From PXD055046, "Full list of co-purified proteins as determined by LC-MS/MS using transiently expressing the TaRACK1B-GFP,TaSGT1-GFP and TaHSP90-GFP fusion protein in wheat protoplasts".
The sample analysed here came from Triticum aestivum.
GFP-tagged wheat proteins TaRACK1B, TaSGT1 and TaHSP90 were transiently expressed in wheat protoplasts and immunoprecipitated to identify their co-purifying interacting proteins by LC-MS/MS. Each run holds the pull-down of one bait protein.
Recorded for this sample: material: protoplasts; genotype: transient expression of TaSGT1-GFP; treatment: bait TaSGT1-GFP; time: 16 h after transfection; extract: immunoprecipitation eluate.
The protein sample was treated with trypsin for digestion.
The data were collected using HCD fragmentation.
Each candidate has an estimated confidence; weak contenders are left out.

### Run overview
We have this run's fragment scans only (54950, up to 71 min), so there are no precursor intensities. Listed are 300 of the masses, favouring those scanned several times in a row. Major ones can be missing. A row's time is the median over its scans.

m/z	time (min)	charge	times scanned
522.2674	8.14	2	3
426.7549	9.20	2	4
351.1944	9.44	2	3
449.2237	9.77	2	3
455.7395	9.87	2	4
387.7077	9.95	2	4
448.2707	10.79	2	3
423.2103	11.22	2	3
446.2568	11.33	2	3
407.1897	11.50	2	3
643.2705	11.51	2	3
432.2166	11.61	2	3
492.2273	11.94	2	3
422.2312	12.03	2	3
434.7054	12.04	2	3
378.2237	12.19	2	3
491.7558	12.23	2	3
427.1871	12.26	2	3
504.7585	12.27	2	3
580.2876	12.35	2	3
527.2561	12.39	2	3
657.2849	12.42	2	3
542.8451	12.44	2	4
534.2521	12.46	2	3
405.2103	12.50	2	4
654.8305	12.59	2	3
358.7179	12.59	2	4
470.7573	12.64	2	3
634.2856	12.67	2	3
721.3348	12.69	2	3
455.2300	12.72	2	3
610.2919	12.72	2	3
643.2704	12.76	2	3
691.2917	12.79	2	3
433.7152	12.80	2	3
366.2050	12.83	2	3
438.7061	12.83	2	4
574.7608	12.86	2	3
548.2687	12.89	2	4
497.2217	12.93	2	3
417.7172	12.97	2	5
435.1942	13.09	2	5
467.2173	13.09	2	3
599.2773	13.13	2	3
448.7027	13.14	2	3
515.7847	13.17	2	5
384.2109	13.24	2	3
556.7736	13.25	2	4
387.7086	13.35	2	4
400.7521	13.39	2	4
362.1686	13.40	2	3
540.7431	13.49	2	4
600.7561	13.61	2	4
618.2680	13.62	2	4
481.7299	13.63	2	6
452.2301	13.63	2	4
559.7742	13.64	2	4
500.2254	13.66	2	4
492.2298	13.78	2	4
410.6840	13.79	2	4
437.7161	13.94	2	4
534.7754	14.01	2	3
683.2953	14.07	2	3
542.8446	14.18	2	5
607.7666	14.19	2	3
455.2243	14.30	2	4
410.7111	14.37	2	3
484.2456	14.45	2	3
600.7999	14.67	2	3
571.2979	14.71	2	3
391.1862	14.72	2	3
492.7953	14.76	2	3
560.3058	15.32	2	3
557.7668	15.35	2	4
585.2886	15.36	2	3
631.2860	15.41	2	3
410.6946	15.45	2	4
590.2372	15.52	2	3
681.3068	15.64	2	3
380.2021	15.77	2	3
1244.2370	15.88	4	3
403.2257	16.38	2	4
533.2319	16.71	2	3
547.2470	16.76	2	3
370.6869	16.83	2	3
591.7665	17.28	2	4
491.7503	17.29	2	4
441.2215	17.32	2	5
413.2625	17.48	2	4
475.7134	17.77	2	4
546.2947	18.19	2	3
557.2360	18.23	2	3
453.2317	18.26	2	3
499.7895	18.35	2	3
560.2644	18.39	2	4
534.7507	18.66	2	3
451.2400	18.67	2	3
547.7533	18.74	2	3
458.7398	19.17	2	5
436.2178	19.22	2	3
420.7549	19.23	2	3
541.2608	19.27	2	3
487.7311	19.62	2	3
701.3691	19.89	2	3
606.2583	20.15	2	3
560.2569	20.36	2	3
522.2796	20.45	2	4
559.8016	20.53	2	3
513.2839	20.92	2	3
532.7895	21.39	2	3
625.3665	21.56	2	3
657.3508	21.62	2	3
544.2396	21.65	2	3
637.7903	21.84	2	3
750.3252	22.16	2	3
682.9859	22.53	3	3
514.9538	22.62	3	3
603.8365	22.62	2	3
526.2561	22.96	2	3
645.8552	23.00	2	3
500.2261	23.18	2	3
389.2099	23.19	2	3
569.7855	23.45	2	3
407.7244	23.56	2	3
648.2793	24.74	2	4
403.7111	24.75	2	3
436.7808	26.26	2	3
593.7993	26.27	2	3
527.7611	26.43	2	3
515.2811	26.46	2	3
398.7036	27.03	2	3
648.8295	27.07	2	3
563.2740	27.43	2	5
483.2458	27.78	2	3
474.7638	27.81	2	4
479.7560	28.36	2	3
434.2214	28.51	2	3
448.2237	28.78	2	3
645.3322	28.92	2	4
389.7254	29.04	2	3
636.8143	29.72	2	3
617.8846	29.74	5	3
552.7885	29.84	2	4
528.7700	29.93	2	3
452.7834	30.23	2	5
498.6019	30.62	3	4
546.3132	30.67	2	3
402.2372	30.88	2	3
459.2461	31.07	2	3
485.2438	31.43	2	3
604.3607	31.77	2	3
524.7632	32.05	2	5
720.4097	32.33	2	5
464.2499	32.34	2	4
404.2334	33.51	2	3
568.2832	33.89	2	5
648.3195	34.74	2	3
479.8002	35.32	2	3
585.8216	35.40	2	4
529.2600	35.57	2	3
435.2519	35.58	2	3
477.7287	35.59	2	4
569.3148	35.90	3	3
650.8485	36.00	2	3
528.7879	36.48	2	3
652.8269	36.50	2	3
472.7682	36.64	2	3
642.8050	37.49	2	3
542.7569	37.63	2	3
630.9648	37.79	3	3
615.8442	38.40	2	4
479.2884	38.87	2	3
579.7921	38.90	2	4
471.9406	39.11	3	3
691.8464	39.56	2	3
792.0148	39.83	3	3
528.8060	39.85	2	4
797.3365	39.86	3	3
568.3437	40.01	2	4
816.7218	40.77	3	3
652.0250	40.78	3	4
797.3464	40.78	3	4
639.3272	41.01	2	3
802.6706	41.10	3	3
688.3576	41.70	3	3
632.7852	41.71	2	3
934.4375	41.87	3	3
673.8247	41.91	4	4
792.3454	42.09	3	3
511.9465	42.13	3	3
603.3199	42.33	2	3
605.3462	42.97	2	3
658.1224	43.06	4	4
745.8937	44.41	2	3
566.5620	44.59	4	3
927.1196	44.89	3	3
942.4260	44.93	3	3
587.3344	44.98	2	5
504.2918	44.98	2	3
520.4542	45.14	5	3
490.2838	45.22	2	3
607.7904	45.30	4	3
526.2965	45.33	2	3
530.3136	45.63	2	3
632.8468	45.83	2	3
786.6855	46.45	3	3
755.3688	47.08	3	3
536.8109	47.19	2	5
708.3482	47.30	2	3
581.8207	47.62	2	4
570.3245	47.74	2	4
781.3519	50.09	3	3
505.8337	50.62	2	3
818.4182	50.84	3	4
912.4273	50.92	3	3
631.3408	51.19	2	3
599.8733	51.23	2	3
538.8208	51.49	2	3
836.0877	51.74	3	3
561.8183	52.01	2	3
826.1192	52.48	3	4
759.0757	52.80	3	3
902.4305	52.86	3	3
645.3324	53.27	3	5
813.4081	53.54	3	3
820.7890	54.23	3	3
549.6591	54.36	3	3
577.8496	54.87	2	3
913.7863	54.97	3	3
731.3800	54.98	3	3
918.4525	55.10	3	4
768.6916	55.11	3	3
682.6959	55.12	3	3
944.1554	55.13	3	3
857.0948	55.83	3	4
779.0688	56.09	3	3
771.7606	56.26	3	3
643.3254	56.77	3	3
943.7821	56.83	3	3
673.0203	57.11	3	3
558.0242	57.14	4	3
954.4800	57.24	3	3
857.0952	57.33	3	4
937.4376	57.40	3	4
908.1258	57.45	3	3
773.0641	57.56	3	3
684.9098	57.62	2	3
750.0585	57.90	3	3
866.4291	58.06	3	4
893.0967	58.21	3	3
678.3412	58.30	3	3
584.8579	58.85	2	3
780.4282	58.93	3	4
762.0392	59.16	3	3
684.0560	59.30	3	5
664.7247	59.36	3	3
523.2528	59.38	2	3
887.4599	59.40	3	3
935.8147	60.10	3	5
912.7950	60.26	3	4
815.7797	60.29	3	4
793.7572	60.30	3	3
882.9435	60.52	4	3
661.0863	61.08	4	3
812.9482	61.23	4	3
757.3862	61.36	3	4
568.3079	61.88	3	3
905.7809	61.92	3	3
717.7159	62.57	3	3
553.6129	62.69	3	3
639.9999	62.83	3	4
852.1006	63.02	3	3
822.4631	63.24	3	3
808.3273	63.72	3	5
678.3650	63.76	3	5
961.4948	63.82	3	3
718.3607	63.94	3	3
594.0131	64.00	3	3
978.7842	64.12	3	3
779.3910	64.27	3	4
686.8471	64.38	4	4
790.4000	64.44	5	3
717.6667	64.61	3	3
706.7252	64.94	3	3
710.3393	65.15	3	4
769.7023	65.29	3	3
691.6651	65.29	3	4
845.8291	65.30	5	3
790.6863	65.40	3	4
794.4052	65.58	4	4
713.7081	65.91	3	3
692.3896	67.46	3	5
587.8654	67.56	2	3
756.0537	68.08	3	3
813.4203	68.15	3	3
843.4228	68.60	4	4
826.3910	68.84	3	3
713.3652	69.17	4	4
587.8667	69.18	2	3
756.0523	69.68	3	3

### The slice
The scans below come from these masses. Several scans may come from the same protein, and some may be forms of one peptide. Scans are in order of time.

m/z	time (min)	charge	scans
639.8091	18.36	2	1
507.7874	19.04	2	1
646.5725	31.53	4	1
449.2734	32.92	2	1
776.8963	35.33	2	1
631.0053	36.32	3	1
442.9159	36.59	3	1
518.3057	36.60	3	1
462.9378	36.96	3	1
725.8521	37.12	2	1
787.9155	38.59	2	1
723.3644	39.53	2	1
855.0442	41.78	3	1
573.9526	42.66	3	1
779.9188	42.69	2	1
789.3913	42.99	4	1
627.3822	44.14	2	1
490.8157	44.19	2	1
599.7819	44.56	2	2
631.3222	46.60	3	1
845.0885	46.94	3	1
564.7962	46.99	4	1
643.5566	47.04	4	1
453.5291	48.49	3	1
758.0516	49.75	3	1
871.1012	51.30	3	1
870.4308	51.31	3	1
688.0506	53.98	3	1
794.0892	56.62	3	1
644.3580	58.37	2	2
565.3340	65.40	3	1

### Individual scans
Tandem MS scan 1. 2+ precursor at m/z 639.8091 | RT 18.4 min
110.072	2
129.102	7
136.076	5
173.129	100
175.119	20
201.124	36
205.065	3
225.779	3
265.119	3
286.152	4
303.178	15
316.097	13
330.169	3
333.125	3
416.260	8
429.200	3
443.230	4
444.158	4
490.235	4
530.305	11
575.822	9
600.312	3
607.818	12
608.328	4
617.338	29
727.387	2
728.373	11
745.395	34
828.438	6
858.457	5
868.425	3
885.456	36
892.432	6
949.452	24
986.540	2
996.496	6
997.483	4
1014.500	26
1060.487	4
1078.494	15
What it could be:
  SLEGM[Oxidation]QSNIQR (very high, 99%)
Assignments: a2 = 173.129 | y1 = 175.119 | b2 = 201.124 | internal GM[Oxidation] = 205.065 | y2-NH3 = 286.152 | y2 = 303.178 | b3 = 330.169 | internal GM[Oxidation]Q = 333.125 | y3 = 416.260 | y4 = 530.305 | y5-NH3 = 600.312 | y5 = 617.338 | y6-H2O = 727.387 | y6-NH3 = 728.373 | y6 = 745.395 | y7-CH4SO = 828.438 | y8-CH4SO = 885.456 | y7 = 892.432 | y8 = 949.452 | y9-CH4SO = 1014.500 | y9-H2O = 1060.487 | y9 = 1078.494

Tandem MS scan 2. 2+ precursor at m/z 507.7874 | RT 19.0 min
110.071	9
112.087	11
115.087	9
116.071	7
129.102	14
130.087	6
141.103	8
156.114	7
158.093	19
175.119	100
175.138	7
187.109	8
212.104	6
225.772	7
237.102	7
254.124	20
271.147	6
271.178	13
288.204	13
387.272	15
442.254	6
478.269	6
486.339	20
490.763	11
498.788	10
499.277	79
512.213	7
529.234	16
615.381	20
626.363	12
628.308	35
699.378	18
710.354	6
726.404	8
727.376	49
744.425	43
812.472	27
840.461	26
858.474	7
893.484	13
What it could be:
  NREEVVLR (very high, 99%)
Assignments: immonium R-NH3 = 112.087 | y1-NH3 = 158.093 | y1 = 175.119 | b2-NH3 = 254.124 | b2 = 271.147 | y2-NH3 = 271.178 | y2 = 288.204 | y3 = 387.272 | y7-NH3++ = 442.254 | y4 = 486.339 | prec-H2O++ = 498.788 | prec-NH3++ = 499.277 | b4-NH3 = 512.213 | b4 = 529.234 | y5 = 615.381 | b5 = 628.308 | a6 = 699.378 | b6-NH3 = 710.354 | y6-H2O = 726.404 | b6 = 727.376 | y6 = 744.425 | b7 = 840.461

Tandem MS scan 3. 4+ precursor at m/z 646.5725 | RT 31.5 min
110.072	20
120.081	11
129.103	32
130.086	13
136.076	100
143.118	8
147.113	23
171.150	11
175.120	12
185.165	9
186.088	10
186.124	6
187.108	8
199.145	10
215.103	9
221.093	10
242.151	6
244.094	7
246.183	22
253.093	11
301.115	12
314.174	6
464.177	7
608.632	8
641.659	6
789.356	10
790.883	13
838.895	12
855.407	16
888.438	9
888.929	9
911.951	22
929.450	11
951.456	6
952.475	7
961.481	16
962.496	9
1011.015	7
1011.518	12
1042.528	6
What it could be:
  YGQDVVVLESHDRPGGAAHSFDVK (high, 90%)
Assignments: immonium H = 110.072 | immonium F = 120.081 | y1-H2O = 129.103 | y1-NH3 = 130.086 | immonium Y = 136.076 | y1 = 147.113 | internal VV-CO = 171.150 | internal GQ = 186.088 | internal DV-CO = 187.108 | internal VV = 199.145 | internal DV = 215.103 | b2 = 221.093 | internal QD = 244.094 | y2 = 246.183 | internal HD = 253.093 | internal GQD = 301.115 | internal DVV = 314.174 | b4 = 464.177 | y15++ = 790.883 | b16++ = 855.407 | y17++ = 911.951 | y18-H2O++ = 952.475 | y18++ = 961.481 | y19++ = 1011.015 | y19++ 13C = 1011.518

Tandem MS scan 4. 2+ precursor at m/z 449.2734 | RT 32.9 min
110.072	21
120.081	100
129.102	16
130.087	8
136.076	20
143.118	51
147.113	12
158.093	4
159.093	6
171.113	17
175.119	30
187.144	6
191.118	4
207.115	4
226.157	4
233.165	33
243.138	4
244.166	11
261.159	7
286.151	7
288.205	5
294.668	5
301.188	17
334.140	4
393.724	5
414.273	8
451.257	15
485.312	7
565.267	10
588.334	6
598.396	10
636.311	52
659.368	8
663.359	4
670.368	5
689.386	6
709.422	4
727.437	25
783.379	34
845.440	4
What it could be:
  AVELALGPK (very high, 99%)
Assignments: y1-H2O = 129.102 | y1-NH3 = 130.087 | a2 = 143.118 | y1 = 147.113 | b2 = 171.113 | y2-H2O = 226.157 | y2 = 244.166 | y3 = 301.188 | y4 = 414.273 | y5 = 485.312 | y6 = 598.396 | y7-H2O = 709.422 | y7 = 727.437

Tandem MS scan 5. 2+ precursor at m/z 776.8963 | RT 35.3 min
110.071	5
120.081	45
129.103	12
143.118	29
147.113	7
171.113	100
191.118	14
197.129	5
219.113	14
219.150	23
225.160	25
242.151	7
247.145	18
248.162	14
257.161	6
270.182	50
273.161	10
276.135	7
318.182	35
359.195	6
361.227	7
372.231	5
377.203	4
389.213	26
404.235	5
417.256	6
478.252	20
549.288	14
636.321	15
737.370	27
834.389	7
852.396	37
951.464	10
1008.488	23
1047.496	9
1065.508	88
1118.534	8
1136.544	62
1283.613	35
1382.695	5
What it could be:
  VAVFAGGVDTSATETK (very high, 99%)
Assignments: immonium F = 120.081 | y1-H2O = 129.103 | a2 = 143.118 | y1 = 147.113 | b2 = 171.113 | internal FA-CO = 191.118 | internal FA = 219.113 | internal VF-CO = 219.150 | internal VF = 247.145 | y2 = 248.162 | b3 = 270.182 | internal FAG = 276.135 | internal AVF = 318.182 | y3-H2O = 359.195 | y3 = 377.203 | y4 = 478.252 | y5 = 549.288 | y6 = 636.321 | y7 = 737.370 | y8-H2O = 834.389 | y8 = 852.396 | y9 = 951.464 | y10 = 1008.488 | y11-H2O = 1047.496 | y11 = 1065.508 | y12-H2O = 1118.534 | y12 = 1136.544 | y13 = 1283.613 | y14 = 1382.695

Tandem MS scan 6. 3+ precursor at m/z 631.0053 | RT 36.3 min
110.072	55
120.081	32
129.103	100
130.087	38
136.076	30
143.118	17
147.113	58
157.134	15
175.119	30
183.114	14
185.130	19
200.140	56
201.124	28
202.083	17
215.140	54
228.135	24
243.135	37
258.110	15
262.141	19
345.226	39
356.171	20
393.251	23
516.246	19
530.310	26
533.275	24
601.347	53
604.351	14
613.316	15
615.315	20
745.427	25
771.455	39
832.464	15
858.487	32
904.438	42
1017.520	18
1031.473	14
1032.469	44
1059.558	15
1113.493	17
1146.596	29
What it could be:
  KFEQVLSSNSGIAHFVK (very high, 99%)
Assignments: immonium H = 110.072 | immonium F = 120.081 | y1-H2O = 129.103 | y1-NH3 = 130.087 | y1 = 147.113 | internal IA-CO = 157.134 | internal LS-H2O = 183.114 | internal IA = 185.130 | internal QV-CO = 200.140 | internal LS = 201.124 | internal SN = 202.083 | internal QV = 228.135 | internal EQ = 258.110 | internal AHF = 356.171 | y3 = 393.251 | b4-NH3 = 516.246 | y4 = 530.310 | b4 = 533.275 | y5 = 601.347 | b5-NH3 = 615.315 | b6 = 745.427 | y7 = 771.455 | b7 = 832.464 | y8 = 858.487 | y10 = 1059.558 | y11 = 1146.596

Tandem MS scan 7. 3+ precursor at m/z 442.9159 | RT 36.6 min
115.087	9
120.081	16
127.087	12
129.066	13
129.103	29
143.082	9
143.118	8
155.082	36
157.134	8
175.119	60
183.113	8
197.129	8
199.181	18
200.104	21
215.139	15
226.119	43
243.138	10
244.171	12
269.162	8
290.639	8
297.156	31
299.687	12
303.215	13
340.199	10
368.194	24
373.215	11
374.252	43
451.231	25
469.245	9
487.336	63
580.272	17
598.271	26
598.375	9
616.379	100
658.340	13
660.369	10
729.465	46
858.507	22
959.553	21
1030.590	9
What it could be:
  PGAAATEIELAKR (very high, 99%)
Assignments: internal AA-CO = 115.087 | a2 = 127.087 | internal GA = 129.066 | internal AA = 143.082 | b2 = 155.082 | y1 = 175.119 | internal GAA = 200.104 | b3 = 226.119 | y4++ = 244.171 | a4 = 269.162 | b4 = 297.156 | y5-H2O++ = 299.687 | y2 = 303.215 | a5 = 340.199 | b5 = 368.194 | y3 = 374.252 | b6-H2O = 451.231 | b6 = 469.245 | y4 = 487.336 | b7-H2O = 580.272 | y5-H2O = 598.375 | y5 = 616.379 | y6 = 729.465 | y7 = 858.507 | y8 = 959.553 | y9 = 1030.590

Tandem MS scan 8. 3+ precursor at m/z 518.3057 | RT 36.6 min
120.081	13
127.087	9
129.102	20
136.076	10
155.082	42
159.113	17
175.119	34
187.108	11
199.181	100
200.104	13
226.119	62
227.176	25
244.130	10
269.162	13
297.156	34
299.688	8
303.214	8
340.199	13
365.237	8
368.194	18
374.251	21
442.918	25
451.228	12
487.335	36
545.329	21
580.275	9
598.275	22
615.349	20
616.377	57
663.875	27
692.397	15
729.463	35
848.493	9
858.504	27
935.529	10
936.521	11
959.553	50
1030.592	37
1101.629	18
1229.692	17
Against scan 7, this peptide measures about 226.17 Da heavier. The peaks in common include scan 7's y2, y3, y4, y5, y6, y7, y8 and y9.
What it could be:
  IIPGAAATEIELAKR (very high, 99%)
Assignments: internal PG-CO = 127.087 | internal PG = 155.082 | y1 = 175.119 | a2 = 199.181 | internal GAA = 200.104 | internal PGA = 226.119 | b2 = 227.176 | internal PGAA = 297.156 | y5-H2O++ = 299.688 | y2 = 303.214 | y6++ = 365.237 | internal PGAAA = 368.194 | y3 = 374.251 | y13+++ = 442.918 | y4 = 487.335 | y12++ = 615.349 | y5 = 616.377 | y13++ = 663.875 | y6 = 729.463 | y7 = 858.504 | y8 = 959.553 | y9 = 1030.592 | y10 = 1101.629 | y12 = 1229.692
Likely interfering peptide: VSGVFPTISK [z=2] - b2 = 187.108 | b3 = 244.130 | y5 = 545.329 | y6 = 692.397 | y8 = 848.493

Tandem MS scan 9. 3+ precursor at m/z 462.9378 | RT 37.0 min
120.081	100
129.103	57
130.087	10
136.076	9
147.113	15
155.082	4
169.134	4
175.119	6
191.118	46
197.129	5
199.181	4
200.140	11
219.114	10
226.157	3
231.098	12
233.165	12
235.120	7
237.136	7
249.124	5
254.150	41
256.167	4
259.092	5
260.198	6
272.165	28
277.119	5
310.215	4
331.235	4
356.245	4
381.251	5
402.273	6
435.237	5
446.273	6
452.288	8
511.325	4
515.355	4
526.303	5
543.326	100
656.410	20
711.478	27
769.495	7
What it could be:
  AFEEAKPVIAALK (very high, 99%)
Assignments: immonium F = 120.081 | y1-H2O = 129.103 | y1-NH3 = 130.087 | y1 = 147.113 | a2 = 191.118 | b2 = 219.114 | internal IAA = 256.167 | y2 = 260.198 | internal PVI = 310.215 | y3 = 331.235 | y7++ = 356.245 | internal PVIA = 381.251 | y4 = 402.273 | internal PVIAA = 452.288 | y10-H2O++ = 511.325 | y5 = 515.355 | y7 = 711.478

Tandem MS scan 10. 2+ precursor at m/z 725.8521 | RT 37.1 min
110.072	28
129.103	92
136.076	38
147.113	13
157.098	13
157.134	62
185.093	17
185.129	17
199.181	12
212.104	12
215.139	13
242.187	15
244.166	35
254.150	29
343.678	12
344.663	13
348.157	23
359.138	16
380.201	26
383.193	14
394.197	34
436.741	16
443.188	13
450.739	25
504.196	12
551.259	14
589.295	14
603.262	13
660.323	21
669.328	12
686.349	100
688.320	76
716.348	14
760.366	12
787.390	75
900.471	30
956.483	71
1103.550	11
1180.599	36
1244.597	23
What it could be:
  SPYFPVEAAGQER (high, 90%)
Assignments: immonium Y = 136.076 | a2 = 157.098 | b2 = 185.093 | b3 = 348.157 | y7 = 760.366 | y9 = 956.483 | y10 = 1103.550

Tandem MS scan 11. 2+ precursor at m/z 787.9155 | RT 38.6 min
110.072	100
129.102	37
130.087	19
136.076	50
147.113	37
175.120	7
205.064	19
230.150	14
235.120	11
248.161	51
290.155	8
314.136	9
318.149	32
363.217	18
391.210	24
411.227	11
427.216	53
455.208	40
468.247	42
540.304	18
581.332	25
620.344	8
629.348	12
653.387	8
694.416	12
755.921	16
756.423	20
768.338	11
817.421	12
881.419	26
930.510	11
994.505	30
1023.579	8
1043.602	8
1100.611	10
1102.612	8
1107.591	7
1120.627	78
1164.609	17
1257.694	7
What it could be:
  M[Oxidation]GLHPSEIIIGYTK (very high, 99%)
Assignments: immonium H = 110.072 | y1-H2O = 129.102 | y1-NH3 = 130.087 | immonium Y = 136.076 | y1 = 147.113 | b2 = 205.064 | y2-H2O = 230.150 | internal HP = 235.120 | y2 = 248.161 | a3 = 290.155 | internal PSE = 314.136 | b3 = 318.149 | b4-CH4SO = 391.210 | y3 = 411.227 | a4 = 427.216 | b4 = 455.208 | y4 = 468.247 | internal PSEII = 540.304 | y5 = 581.332 | y11-H2O++ = 620.344 | y11++ = 629.348 | internal PSEIII = 653.387 | y6 = 694.416 | prec-CH4SO++ = 755.921 | prec-CH4SO++ 13C = 756.423 | b7 = 768.338 | b8-CH4SO = 817.421 | b8 = 881.419 | b9-CH4SO = 930.510 | b9 = 994.505 | y9 = 1023.579 | b11-CH4SO = 1100.611 | y10-H2O = 1102.612 | b10 = 1107.591 | y10 = 1120.627 | b11 = 1164.609 | y11 = 1257.694

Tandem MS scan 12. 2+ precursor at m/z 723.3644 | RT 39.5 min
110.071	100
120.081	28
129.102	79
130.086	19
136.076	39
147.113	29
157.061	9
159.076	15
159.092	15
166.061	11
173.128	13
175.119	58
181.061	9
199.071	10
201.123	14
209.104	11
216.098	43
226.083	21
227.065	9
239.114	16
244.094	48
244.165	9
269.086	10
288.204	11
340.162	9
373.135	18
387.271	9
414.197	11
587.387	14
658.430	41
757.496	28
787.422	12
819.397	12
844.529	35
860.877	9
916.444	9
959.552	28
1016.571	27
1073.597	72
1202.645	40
What it could be:
  NEEGGN[Deamidated]SVATVVLR (very high, 99%)
Assignments: internal TV-CO = 173.128 | y1 = 175.119 | internal TV = 201.123 | a2 = 216.098 | b2-H2O = 226.083 | b2-NH3 = 227.065 | b2 = 244.094 | y2 = 288.204 | b3 = 373.135 | y3 = 387.271 | y5 = 587.387 | y6 = 658.430 | y7 = 757.496 | y8 = 844.529 | y9 = 959.552 | y10 = 1016.571 | y11 = 1073.597 | y12 = 1202.645

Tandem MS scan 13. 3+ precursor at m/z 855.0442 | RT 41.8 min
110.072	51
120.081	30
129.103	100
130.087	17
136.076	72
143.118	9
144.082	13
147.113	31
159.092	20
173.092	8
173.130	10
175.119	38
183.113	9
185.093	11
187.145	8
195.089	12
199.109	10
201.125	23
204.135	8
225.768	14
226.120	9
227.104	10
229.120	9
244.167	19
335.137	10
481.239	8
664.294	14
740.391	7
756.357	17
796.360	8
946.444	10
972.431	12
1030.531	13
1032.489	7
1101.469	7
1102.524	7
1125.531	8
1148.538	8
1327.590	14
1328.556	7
What it could be:
  EVYEGEVTELSPEESESSTGGYGK (high, 90%)
Assignments: y1-H2O = 129.103 | y1-NH3 = 130.087 | immonium Y = 136.076 | y1 = 147.113 | a2 = 201.125 | y2 = 204.135 | b2 = 229.120 | internal GGYG = 335.137 | y5 = 481.239 | y13++ = 664.294 | y8 = 756.357 | y10 = 972.431 | y11 = 1101.469 | y13 = 1327.590

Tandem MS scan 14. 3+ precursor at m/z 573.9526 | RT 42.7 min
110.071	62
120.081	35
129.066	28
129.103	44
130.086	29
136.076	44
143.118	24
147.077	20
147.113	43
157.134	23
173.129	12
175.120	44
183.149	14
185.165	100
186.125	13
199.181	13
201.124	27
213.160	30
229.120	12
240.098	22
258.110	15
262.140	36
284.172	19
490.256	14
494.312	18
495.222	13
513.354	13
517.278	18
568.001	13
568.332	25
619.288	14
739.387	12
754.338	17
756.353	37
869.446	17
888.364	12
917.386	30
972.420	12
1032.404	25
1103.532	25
What it could be:
  VLSSTESFIHELDDK (very high, 99%)
Assignments: immonium H = 110.071 | immonium F = 120.081 | y1-H2O = 129.103 | y1-NH3 = 130.086 | y1 = 147.113 | internal LS-CO = 173.129 | a2 = 185.165 | internal LS = 201.124 | b2 = 213.160 | internal LD = 229.120 | y2 = 262.140 | y4 = 490.256 | internal HELD = 495.222 | y5 = 619.288 | y13++ = 754.338 | y6 = 756.353 | y7 = 869.446 | y9 = 1103.532

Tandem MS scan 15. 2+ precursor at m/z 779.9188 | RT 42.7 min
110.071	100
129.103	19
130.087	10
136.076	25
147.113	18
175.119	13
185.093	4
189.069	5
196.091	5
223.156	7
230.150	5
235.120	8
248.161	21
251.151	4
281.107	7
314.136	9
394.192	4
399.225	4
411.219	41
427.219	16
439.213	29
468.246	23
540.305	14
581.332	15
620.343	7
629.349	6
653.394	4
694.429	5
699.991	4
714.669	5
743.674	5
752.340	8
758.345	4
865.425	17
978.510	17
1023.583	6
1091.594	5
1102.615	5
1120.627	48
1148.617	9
Against scan 11, the neutral mass is about 15.99 Da lighter. The peaks in common include that scan's y1, y2, y4, y5, y9, y10 and y11++. Moved by the same mass: that scan's b2 to 189.069, b4 to 439.213, b7 to 752.340, b8 to 865.425, b9 to 978.510.
What it could be:
  MGLHPSEIIIGYTK (very high, 99%)
Assignments: immonium H = 110.071 | y1-H2O = 129.103 | y1-NH3 = 130.087 | immonium Y = 136.076 | y1 = 147.113 | internal PS = 185.093 | b2 = 189.069 | internal LH-CO = 223.156 | y2-H2O = 230.150 | internal HP = 235.120 | y2 = 248.161 | internal LH = 251.151 | internal PSE = 314.136 | a4 = 411.219 | internal PSEI = 427.219 | b4 = 439.213 | y4 = 468.246 | internal PSEII = 540.305 | y5 = 581.332 | y11-H2O++ = 620.343 | y11++ = 629.349 | b7 = 752.340 | b8 = 865.425 | b9 = 978.510 | y9 = 1023.583 | b10 = 1091.594 | y10-H2O = 1102.615 | y10 = 1120.627 | b11 = 1148.617

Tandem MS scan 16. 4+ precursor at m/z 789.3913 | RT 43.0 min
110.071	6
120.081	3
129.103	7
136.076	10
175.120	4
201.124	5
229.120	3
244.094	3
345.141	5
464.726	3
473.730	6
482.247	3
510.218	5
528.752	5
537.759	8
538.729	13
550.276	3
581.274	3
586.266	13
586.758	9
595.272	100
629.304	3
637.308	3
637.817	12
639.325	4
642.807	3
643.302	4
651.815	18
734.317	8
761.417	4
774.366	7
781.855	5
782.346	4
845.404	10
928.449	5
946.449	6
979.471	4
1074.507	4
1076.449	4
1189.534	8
What it could be:
  IM[Oxidation]IHQPLGGAQGQETDLEIQANEMLHHK (low, 60%)
Assignments: immonium H = 110.071 | y1-H2O = 129.103 | b5 = 639.325 | y8 = 979.471

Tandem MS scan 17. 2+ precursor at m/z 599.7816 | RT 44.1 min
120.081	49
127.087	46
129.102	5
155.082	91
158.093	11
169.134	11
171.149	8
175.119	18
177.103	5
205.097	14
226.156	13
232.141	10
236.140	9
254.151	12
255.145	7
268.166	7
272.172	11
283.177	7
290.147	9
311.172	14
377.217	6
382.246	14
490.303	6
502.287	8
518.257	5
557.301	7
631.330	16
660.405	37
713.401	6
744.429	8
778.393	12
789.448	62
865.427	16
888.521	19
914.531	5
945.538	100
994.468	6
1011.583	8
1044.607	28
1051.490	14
What it could be:
  FGESFEMVPR (very high, 99%)
Assignments: immonium F = 120.081 | y1-NH3 = 158.093 | y1 = 175.119 | a2 = 177.103 | b2 = 205.097 | y2-NH3 = 255.145 | y2 = 272.172 | y4 = 502.287 | y5 = 631.330 | y6 = 778.393 | y7 = 865.427 | y8 = 994.468 | y9 = 1051.490
Likely interfering peptide: GPVGVEGLLTTR [z=2] - b2 = 155.082 | b3 = 254.151 | b4 = 311.172 | y3 = 377.217 | y4 = 490.303 | y6 = 660.405 | y7 = 789.448 | y8 = 888.521 | y9 = 945.538 | y10 = 1044.607

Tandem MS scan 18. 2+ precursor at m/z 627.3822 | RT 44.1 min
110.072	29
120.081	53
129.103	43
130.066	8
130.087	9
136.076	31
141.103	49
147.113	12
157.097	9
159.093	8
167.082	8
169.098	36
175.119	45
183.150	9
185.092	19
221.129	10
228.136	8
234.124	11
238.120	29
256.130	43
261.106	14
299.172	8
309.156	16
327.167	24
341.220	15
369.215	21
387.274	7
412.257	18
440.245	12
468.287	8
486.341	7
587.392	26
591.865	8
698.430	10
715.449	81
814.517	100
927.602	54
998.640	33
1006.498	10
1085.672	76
What it could be:
  APSALVQTVVLR (very high, 99%)
Assignments: a2 = 141.103 | internal PS-CO = 157.097 | internal PS-H2O = 167.082 | b2 = 169.098 | y1 = 175.119 | internal PS = 185.092 | a3 = 228.136 | b3-H2O = 238.120 | b3 = 256.130 | a4 = 299.172 | b4-H2O = 309.156 | b4 = 327.167 | internal LVQ = 341.220 | internal PSAL = 369.215 | y3 = 387.274 | internal ALVQ = 412.257 | internal PSALV = 468.287 | y4 = 486.341 | y5 = 587.392 | y11++ = 591.865 | y6 = 715.449 | y7 = 814.517 | y8 = 927.602 | y9 = 998.640 | y10 = 1085.672

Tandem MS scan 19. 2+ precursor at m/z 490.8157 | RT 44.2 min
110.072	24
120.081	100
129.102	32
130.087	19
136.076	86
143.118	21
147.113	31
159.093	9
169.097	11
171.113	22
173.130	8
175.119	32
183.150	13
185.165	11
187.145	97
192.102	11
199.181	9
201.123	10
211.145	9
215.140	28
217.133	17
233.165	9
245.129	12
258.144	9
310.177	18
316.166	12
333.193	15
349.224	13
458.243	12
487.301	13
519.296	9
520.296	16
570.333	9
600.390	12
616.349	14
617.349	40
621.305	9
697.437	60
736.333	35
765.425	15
What it could be:
  VAIPLAQLR (high, 90%)
Assignments: a2 = 143.118 | b2 = 171.113 | y1 = 175.119 | y6++ = 349.224 | y4 = 487.301 | y5 = 600.390 | y6 = 697.437

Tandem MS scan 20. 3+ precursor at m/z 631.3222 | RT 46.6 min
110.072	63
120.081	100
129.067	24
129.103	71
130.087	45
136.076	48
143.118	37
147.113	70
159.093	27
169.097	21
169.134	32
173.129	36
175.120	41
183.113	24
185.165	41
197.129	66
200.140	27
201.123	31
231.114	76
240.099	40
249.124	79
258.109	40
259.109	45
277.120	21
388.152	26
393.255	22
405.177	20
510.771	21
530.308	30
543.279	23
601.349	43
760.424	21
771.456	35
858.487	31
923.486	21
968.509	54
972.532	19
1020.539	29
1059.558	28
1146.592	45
What it could be:
  EFEQVLSSNSGIAHFVK (very high, 99%)
Assignments: immonium H = 110.072 | immonium F = 120.081 | y1-H2O = 129.103 | y1-NH3 = 130.087 | y1 = 147.113 | internal LS-CO = 173.129 | internal LS-H2O = 183.113 | y3++ = 197.129 | internal LS = 201.123 | internal EQ-H2O = 240.099 | a2 = 249.124 | internal EQ = 258.109 | b2-H2O = 259.109 | b2 = 277.120 | b3-H2O = 388.152 | y3 = 393.255 | internal FEQ = 405.177 | y4 = 530.308 | y5 = 601.349 | y7 = 771.456 | y8 = 858.487 | y9 = 972.532 | y10 = 1059.558 | y11 = 1146.592

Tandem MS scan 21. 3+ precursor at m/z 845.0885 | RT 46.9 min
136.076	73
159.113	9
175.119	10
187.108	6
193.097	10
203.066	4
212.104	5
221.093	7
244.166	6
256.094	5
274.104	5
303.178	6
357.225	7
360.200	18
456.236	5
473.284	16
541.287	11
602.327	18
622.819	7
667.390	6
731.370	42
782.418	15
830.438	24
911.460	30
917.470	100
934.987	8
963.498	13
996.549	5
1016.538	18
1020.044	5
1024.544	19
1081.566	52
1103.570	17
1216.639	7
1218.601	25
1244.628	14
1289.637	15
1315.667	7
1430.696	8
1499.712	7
What it could be:
  LSRPNVDELGYADSVSVEEIGGAR (very high, 99%)
Assignments: immonium Y = 136.076 | internal SV-CO = 159.113 | y1 = 175.119 | internal SV = 187.108 | internal GY-CO = 193.097 | internal DS = 203.066 | internal PN = 212.104 | internal GY = 221.093 | internal ADS-H2O = 256.094 | internal ADS = 274.104 | y3 = 303.178 | b3 = 357.225 | y4 = 360.200 | b8++ = 456.236 | y5 = 473.284 | b10++ = 541.287 | y6 = 602.327 | b11++ = 622.819 | b6 = 667.390 | y7 = 731.370 | b7 = 782.418 | y8 = 830.438 | b8 = 911.460 | y9 = 917.470 | a9 = 996.549 | y10 = 1016.538 | b9 = 1024.544 | b10 = 1081.566 | y11 = 1103.570 | a11 = 1216.639 | y12 = 1218.601 | b11 = 1244.628 | y13 = 1289.637 | b12 = 1315.667 | b13 = 1430.696 | b14-H2O = 1499.712

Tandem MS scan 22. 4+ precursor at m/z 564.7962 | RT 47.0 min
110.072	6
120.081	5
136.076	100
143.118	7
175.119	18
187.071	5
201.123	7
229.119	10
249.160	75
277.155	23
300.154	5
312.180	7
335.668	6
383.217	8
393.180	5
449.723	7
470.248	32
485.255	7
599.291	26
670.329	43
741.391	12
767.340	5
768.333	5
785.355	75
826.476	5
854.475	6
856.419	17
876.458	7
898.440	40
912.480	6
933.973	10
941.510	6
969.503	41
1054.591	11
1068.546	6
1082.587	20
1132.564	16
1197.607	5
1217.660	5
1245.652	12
What it could be: unidentified

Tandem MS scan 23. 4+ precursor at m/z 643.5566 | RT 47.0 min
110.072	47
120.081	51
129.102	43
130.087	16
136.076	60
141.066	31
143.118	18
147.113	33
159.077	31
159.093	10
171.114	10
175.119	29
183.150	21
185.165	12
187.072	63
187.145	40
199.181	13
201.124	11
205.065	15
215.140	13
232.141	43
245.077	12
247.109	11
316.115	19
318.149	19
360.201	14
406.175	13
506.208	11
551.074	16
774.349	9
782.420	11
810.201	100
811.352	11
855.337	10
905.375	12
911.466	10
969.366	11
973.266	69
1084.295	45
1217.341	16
What it could be:
  LSRPNVDELGYADSVSVEEIGGAR with a potassium ion in place of a proton (+37.956 Da); the site is not settled (low, 40%)
Assignments: immonium Y = 136.076 | y1 = 175.119 | b2 = 201.124 | y4 = 360.201 | y15++ = 774.349 | b7 = 782.420 | b8 = 911.466

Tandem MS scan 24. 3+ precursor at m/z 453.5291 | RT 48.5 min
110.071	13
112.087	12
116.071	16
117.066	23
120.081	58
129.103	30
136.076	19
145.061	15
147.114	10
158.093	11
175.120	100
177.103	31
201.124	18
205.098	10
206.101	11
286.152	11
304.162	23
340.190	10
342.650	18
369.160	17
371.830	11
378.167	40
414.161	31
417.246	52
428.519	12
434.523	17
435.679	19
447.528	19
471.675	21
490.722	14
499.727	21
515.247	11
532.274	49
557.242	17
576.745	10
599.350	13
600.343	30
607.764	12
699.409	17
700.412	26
What it could be:
  GSTDSILDDLER and a calcium ion in place of two protons (+37.947 Da), position not fixed by the fragments (high, 90%)
Assignments: immonium R-NH3 = 112.087 | a2 = 117.066 | b2 = 145.061 | y1-NH3 = 158.093 | y1 = 175.120 | internal SI = 201.124 | y2-H2O = 286.152 | y2 = 304.162 | y9+++ = 371.830 | y3 = 417.246 | y11+++ = 434.523 | prec-H2O+++ = 447.528 | y8-H2O++ = 490.722 | y8++ = 499.727 | y4-NH3 = 515.247 | y4 = 532.274 | y9++ = 557.242 | y10++ = 607.764

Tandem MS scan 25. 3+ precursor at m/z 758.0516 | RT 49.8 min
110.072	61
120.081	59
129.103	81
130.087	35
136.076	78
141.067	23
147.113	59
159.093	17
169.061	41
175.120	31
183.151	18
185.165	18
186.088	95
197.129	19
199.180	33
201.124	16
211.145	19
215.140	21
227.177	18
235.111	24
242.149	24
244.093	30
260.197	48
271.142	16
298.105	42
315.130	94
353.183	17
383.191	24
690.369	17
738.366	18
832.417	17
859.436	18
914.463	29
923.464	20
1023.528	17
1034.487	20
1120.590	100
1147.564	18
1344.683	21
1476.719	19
What it could be:
  ANEIQAAVMSHPSFVTVDDIK (high, 90%)
Assignments: immonium H = 110.072 | immonium F = 120.081 | y1-H2O = 129.103 | y1-NH3 = 130.087 | y1 = 147.113 | b2-NH3 = 169.061 | b2 = 186.088 | internal VT = 201.124 | internal IQ = 242.149 | internal NE = 244.093 | y2 = 260.197 | internal QAA = 271.142 | b3-NH3 = 298.105 | b3 = 315.130 | y6 = 690.369 | y13++ = 738.366 | y10 = 1120.590 | y12 = 1344.683

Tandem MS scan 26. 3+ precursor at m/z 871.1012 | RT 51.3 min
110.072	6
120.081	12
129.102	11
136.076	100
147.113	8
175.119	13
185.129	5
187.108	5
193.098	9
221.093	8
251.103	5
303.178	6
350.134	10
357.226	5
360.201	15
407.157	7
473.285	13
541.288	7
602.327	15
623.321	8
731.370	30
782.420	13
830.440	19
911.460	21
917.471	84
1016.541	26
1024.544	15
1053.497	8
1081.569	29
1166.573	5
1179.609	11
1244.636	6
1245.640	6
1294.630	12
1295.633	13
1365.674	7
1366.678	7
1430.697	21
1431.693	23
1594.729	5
What it could be:
  LSRPNVDELGYADYVSVEEIGGAR isolated at M+2 (very high, 99%)
Assignments: immonium Y = 136.076 | y1 = 175.119 | internal VS = 187.108 | internal GY-CO = 193.098 | internal GY = 221.093 | y3 = 303.178 | internal YAD = 350.134 | b3 = 357.226 | y4 = 360.201 | internal GYAD = 407.157 | y5 = 473.285 | b10++ = 541.288 | y6 = 602.327 | y7 = 731.370 | b7 = 782.420 | y8 = 830.440 | b8 = 911.460 | y9 = 917.471 | y10 = 1016.541 | b9 = 1024.544 | b10 = 1081.569 | y11 = 1179.609 | b11 = 1244.636 | b11 13C = 1245.640 | y12 = 1294.630 | y12 13C = 1295.633 | y13 = 1365.674 | y13 13C = 1366.678 | b13 = 1430.697 | b13 13C = 1431.693

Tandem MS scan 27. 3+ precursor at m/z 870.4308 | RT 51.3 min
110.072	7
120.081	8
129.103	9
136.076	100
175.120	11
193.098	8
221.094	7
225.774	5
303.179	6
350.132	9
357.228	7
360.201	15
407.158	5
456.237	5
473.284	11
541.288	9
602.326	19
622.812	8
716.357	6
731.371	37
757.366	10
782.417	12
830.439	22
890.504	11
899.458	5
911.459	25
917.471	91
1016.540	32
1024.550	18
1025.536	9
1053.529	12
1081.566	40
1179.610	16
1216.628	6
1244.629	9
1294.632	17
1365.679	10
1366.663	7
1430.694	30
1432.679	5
What it could be:
  LSRPNVDELGYADYVSVEEIGGAR (very high, 99%)
Assignments: immonium Y = 136.076 | y1 = 175.120 | internal GY-CO = 193.098 | internal GY = 221.094 | y3 = 303.179 | b3 = 357.228 | y4 = 360.201 | internal GYAD = 407.158 | b8++ = 456.237 | y5 = 473.284 | b10++ = 541.288 | y6 = 602.326 | y7 = 731.371 | b7 = 782.417 | y8 = 830.439 | y9-H2O = 899.458 | b8 = 911.459 | y9 = 917.471 | y10 = 1016.540 | b9 = 1024.550 | b10 = 1081.566 | y11 = 1179.610 | a11 = 1216.628 | b11 = 1244.629 | y12 = 1294.632 | y13 = 1365.679 | b13 = 1430.694

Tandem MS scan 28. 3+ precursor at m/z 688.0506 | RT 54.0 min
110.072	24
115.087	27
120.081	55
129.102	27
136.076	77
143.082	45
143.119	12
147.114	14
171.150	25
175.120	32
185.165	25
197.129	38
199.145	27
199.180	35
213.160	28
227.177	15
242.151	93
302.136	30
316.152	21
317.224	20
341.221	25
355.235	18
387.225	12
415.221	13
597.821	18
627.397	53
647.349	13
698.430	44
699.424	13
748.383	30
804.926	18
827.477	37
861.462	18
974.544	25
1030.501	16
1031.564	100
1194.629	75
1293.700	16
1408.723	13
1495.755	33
What it could be:
  AAVVLISDVYGFEAPNLRK (very high, 99%)
Assignments: a2 = 115.087 | immonium F = 120.081 | y1-H2O = 129.102 | immonium Y = 136.076 | b2 = 143.082 | y1 = 147.114 | internal VV-CO = 171.150 | internal VL-CO = 185.165 | internal VV = 199.145 | internal LI-CO = 199.180 | internal VL = 213.160 | internal LI = 227.177 | b3 = 242.151 | internal SDV = 302.136 | internal ISD = 316.152 | b4 = 341.221 | internal ISDV = 415.221 | y10++ = 597.821 | y5 = 627.397 | y11++ = 647.349 | y6 = 698.430 | y13++ = 748.383 | y14++ = 804.926 | y7 = 827.477 | y15++ = 861.462 | y8 = 974.544 | y10 = 1194.629 | y11 = 1293.700 | y12 = 1408.723 | y13 = 1495.755

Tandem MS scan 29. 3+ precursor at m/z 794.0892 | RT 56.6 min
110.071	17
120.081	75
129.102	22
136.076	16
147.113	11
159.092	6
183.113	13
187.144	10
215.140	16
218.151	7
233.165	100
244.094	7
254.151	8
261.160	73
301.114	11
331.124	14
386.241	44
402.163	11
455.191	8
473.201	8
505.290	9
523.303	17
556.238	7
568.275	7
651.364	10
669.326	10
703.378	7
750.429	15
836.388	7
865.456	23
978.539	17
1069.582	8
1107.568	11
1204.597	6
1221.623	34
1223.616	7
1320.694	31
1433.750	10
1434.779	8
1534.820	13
What it could be:
  LFITNDAATIVNELDVQHPAAK (very high, 99%)
Assignments: immonium H = 110.071 | immonium F = 120.081 | y1-H2O = 129.102 | y1 = 147.113 | internal IT-CO = 187.144 | internal IT = 215.140 | y2 = 218.151 | a2 = 233.165 | internal NE = 244.094 | b2 = 261.160 | internal NDA = 301.114 | internal TND = 331.124 | y4 = 386.241 | internal TNDA = 402.163 | y5 = 523.303 | y6 = 651.364 | y7 = 750.429 | y8 = 865.456 | y9 = 978.539 | y11-NH3 = 1204.597 | y11 = 1221.623 | y12 = 1320.694 | y14 = 1534.820

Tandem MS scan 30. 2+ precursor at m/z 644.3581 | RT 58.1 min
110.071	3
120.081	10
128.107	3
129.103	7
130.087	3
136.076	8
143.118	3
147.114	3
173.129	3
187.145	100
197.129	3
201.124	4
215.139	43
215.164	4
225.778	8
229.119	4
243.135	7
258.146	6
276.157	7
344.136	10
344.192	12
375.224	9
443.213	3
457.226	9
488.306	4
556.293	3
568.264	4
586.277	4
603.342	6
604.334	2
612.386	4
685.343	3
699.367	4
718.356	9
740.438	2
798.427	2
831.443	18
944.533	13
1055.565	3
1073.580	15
What it could be:
  TLEILDDLVEK (very high, 99%)
Assignments: y1-H2O = 129.103 | y1-NH3 = 130.087 | y1 = 147.114 | a2 = 187.145 | b2-H2O = 197.129 | internal LD-CO = 201.124 | b2 = 215.139 | internal LD = 229.119 | internal LE = 243.135 | y2-H2O = 258.146 | y2 = 276.157 | y3 = 375.224 | internal DDLV = 443.213 | y4 = 488.306 | y5 = 603.342 | y6 = 718.356 | y7 = 831.443 | y8 = 944.533 | y9-H2O = 1055.565 | y9 = 1073.580

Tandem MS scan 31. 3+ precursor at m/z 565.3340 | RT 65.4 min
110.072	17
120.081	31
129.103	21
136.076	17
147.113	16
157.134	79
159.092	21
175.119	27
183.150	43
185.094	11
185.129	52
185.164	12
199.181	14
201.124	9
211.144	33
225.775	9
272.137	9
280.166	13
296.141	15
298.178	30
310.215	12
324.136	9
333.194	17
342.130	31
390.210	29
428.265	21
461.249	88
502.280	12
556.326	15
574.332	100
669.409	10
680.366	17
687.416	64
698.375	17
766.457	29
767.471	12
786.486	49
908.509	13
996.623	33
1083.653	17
What it could be:
  ALESPLSPIVILATNR (very high, 99%)
Assignments: a2 = 157.134 | y1 = 175.119 | internal PL-CO = 183.150 | internal SP = 185.094 | b2 = 185.129 | internal LS = 201.124 | internal PL = 211.144 | y2-NH3 = 272.137 | internal SPL-H2O = 280.166 | internal SPL = 298.178 | internal PIV = 310.215 | y3 = 390.210 | y4 = 461.249 | y5-H2O = 556.326 | y5 = 574.332 | y6-H2O = 669.409 | b7-H2O = 680.366 | y6 = 687.416 | b7 = 698.375 | y7 = 786.486 | b9 = 908.509 | y9 = 996.623 | y10 = 1083.653

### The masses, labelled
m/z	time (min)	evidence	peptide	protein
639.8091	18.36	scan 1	SLEGM[Oxidation]QSNIQR	60S ribosomal protein L13 (A0A3B6SEW6)
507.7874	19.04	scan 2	NREEVVLR	CCT-theta (A0A9R1GL93)
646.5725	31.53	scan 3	YGQDVVVLESHDRPGGAAHSFDVK	Amine oxidase domain-containing protein (A0A9R1KWR7)
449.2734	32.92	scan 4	AVELALGPK	Amine oxidase domain-containing protein (A0A9R1KWR7)
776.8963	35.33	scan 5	VAVFAGGVDTSATETK	CCT-theta (A0A9R1GL93)
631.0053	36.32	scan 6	KFEQVLSSNSGIAHFVK	a variant or close relative of Dienelactone hydrolase domain-containing protein (A0A3B5Y2F9)
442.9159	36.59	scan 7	PGAAATEIELAKR	CCT-theta (A0A9R1GL93)
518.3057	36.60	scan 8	IIPGAAATEIELAKR	CCT-theta (A0A9R1GL93)
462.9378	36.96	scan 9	AFEEAKPVIAALK	Dienelactone hydrolase domain-containing protein (A0A3B5Y2F9)
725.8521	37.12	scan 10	SPYFPVEAAGQER	ATP-dependent Clp protease proteolytic subunit (A0A3B6IPV3)
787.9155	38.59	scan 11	M[Oxidation]GLHPSEIIIGYTK	CCT-theta (A0A9R1GL93)
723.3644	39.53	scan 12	NEEGGN[Deamidated]SVATVVLR	CCT-theta (A0A9R1GL93)
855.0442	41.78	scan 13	EVYEGEVTELSPEESESSTGGYGK	RuvB-like helicase (A0A9R1JKK8)
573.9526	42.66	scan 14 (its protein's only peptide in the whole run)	VLSSTESFIHELDDK	ATP citrate synthase (A0A9R1K6V8) (rests on one peptide)
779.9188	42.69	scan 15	MGLHPSEIIIGYTK	CCT-theta (A0A9R1GL93)
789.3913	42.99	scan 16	IM[Oxidation]IHQPLGGAQGQETDLEIQANEMLHHK (uncertain)	ATP-dependent Clp protease proteolytic subunit (A0A3B6IPV3), if the peptide is right
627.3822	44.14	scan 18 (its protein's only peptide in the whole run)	APSALVQTVVLR	CNH domain-containing protein (A0A9R1GTX7) (rests on one peptide)
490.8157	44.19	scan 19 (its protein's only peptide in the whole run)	VAIPLAQLR	GRAM domain-containing protein (A0A3B6JM58) (rests on one peptide)
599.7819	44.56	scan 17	FGESFEMVPR	CCT-theta (A0A9R1GL93)
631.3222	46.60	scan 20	EFEQVLSSNSGIAHFVK	Dienelactone hydrolase domain-containing protein (A0A3B5Y2F9)
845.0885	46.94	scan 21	LSRPNVDELGYADSVSVEEIGGAR	CCT-theta (A0A9R1GL93)
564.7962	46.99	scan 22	unassigned	-
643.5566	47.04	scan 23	LSRPNVDELGYADSVSVEEIGGAR with a potassium ion in place of a proton (+37.956 Da); the site is not settled (only a guess)	CCT-theta (A0A9R1GL93), if the peptide is right
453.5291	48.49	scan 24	GSTDSILDDLER + a calcium ion in place of two protons (+37.947 Da) (site open)	CCT-theta (A0A9R1GL93)
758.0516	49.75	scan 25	ANEIQAAVMSHPSFVTVDDIK	Dienelactone hydrolase domain-containing protein (A0A3B5Y2F9)
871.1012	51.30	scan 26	LSRPNVDELGYADYVSVEEIGGAR isolated at M+2	a variant or close relative of CCT-theta (A0A9R1GL93)
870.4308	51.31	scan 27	LSRPNVDELGYADYVSVEEIGGAR	a variant or close relative of CCT-theta (A0A9R1GL93)
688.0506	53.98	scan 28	AAVVLISDVYGFEAPNLRK	Dienelactone hydrolase domain-containing protein (A0A3B5Y2F9)
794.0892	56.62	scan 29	LFITNDAATIVNELDVQHPAAK	a variant or close relative of CCT-theta (A0A9R1GL93)
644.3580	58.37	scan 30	TLEILDDLVEK	CCT-theta (A0A9R1GL93)
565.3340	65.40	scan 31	ALESPLSPIVILATNR	RuvB-like helicase (A0A9R1JKK8)

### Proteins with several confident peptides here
- Scans 2, 5, 7, 8, 11, 12, 15, 17, 21, 24, 26, 27, 29 and 30: 12 peptides of CCT-theta (CFC21_057606, A0A9R1GL93) or of its close relatives. Scan 23 may belong here too.
- Scans 3 and 4: 2 peptides of Amine oxidase domain-containing protein (CFC21_074902, A0A9R1KWR7). These scans cover residues 85-108 and 486-494 of its 585 residues.
- Scans 6, 9, 20, 25 and 28: 5 peptides of Dienelactone hydrolase domain-containing protein (LOC123054933, A0A3B5Y2F9) or of its close relatives.
- Scans 13 and 31: 2 peptides of RuvB-like helicase (CFC21_033599, A0A9R1JKK8). These scans cover residues 170-193 and 359-374 of its 496 residues.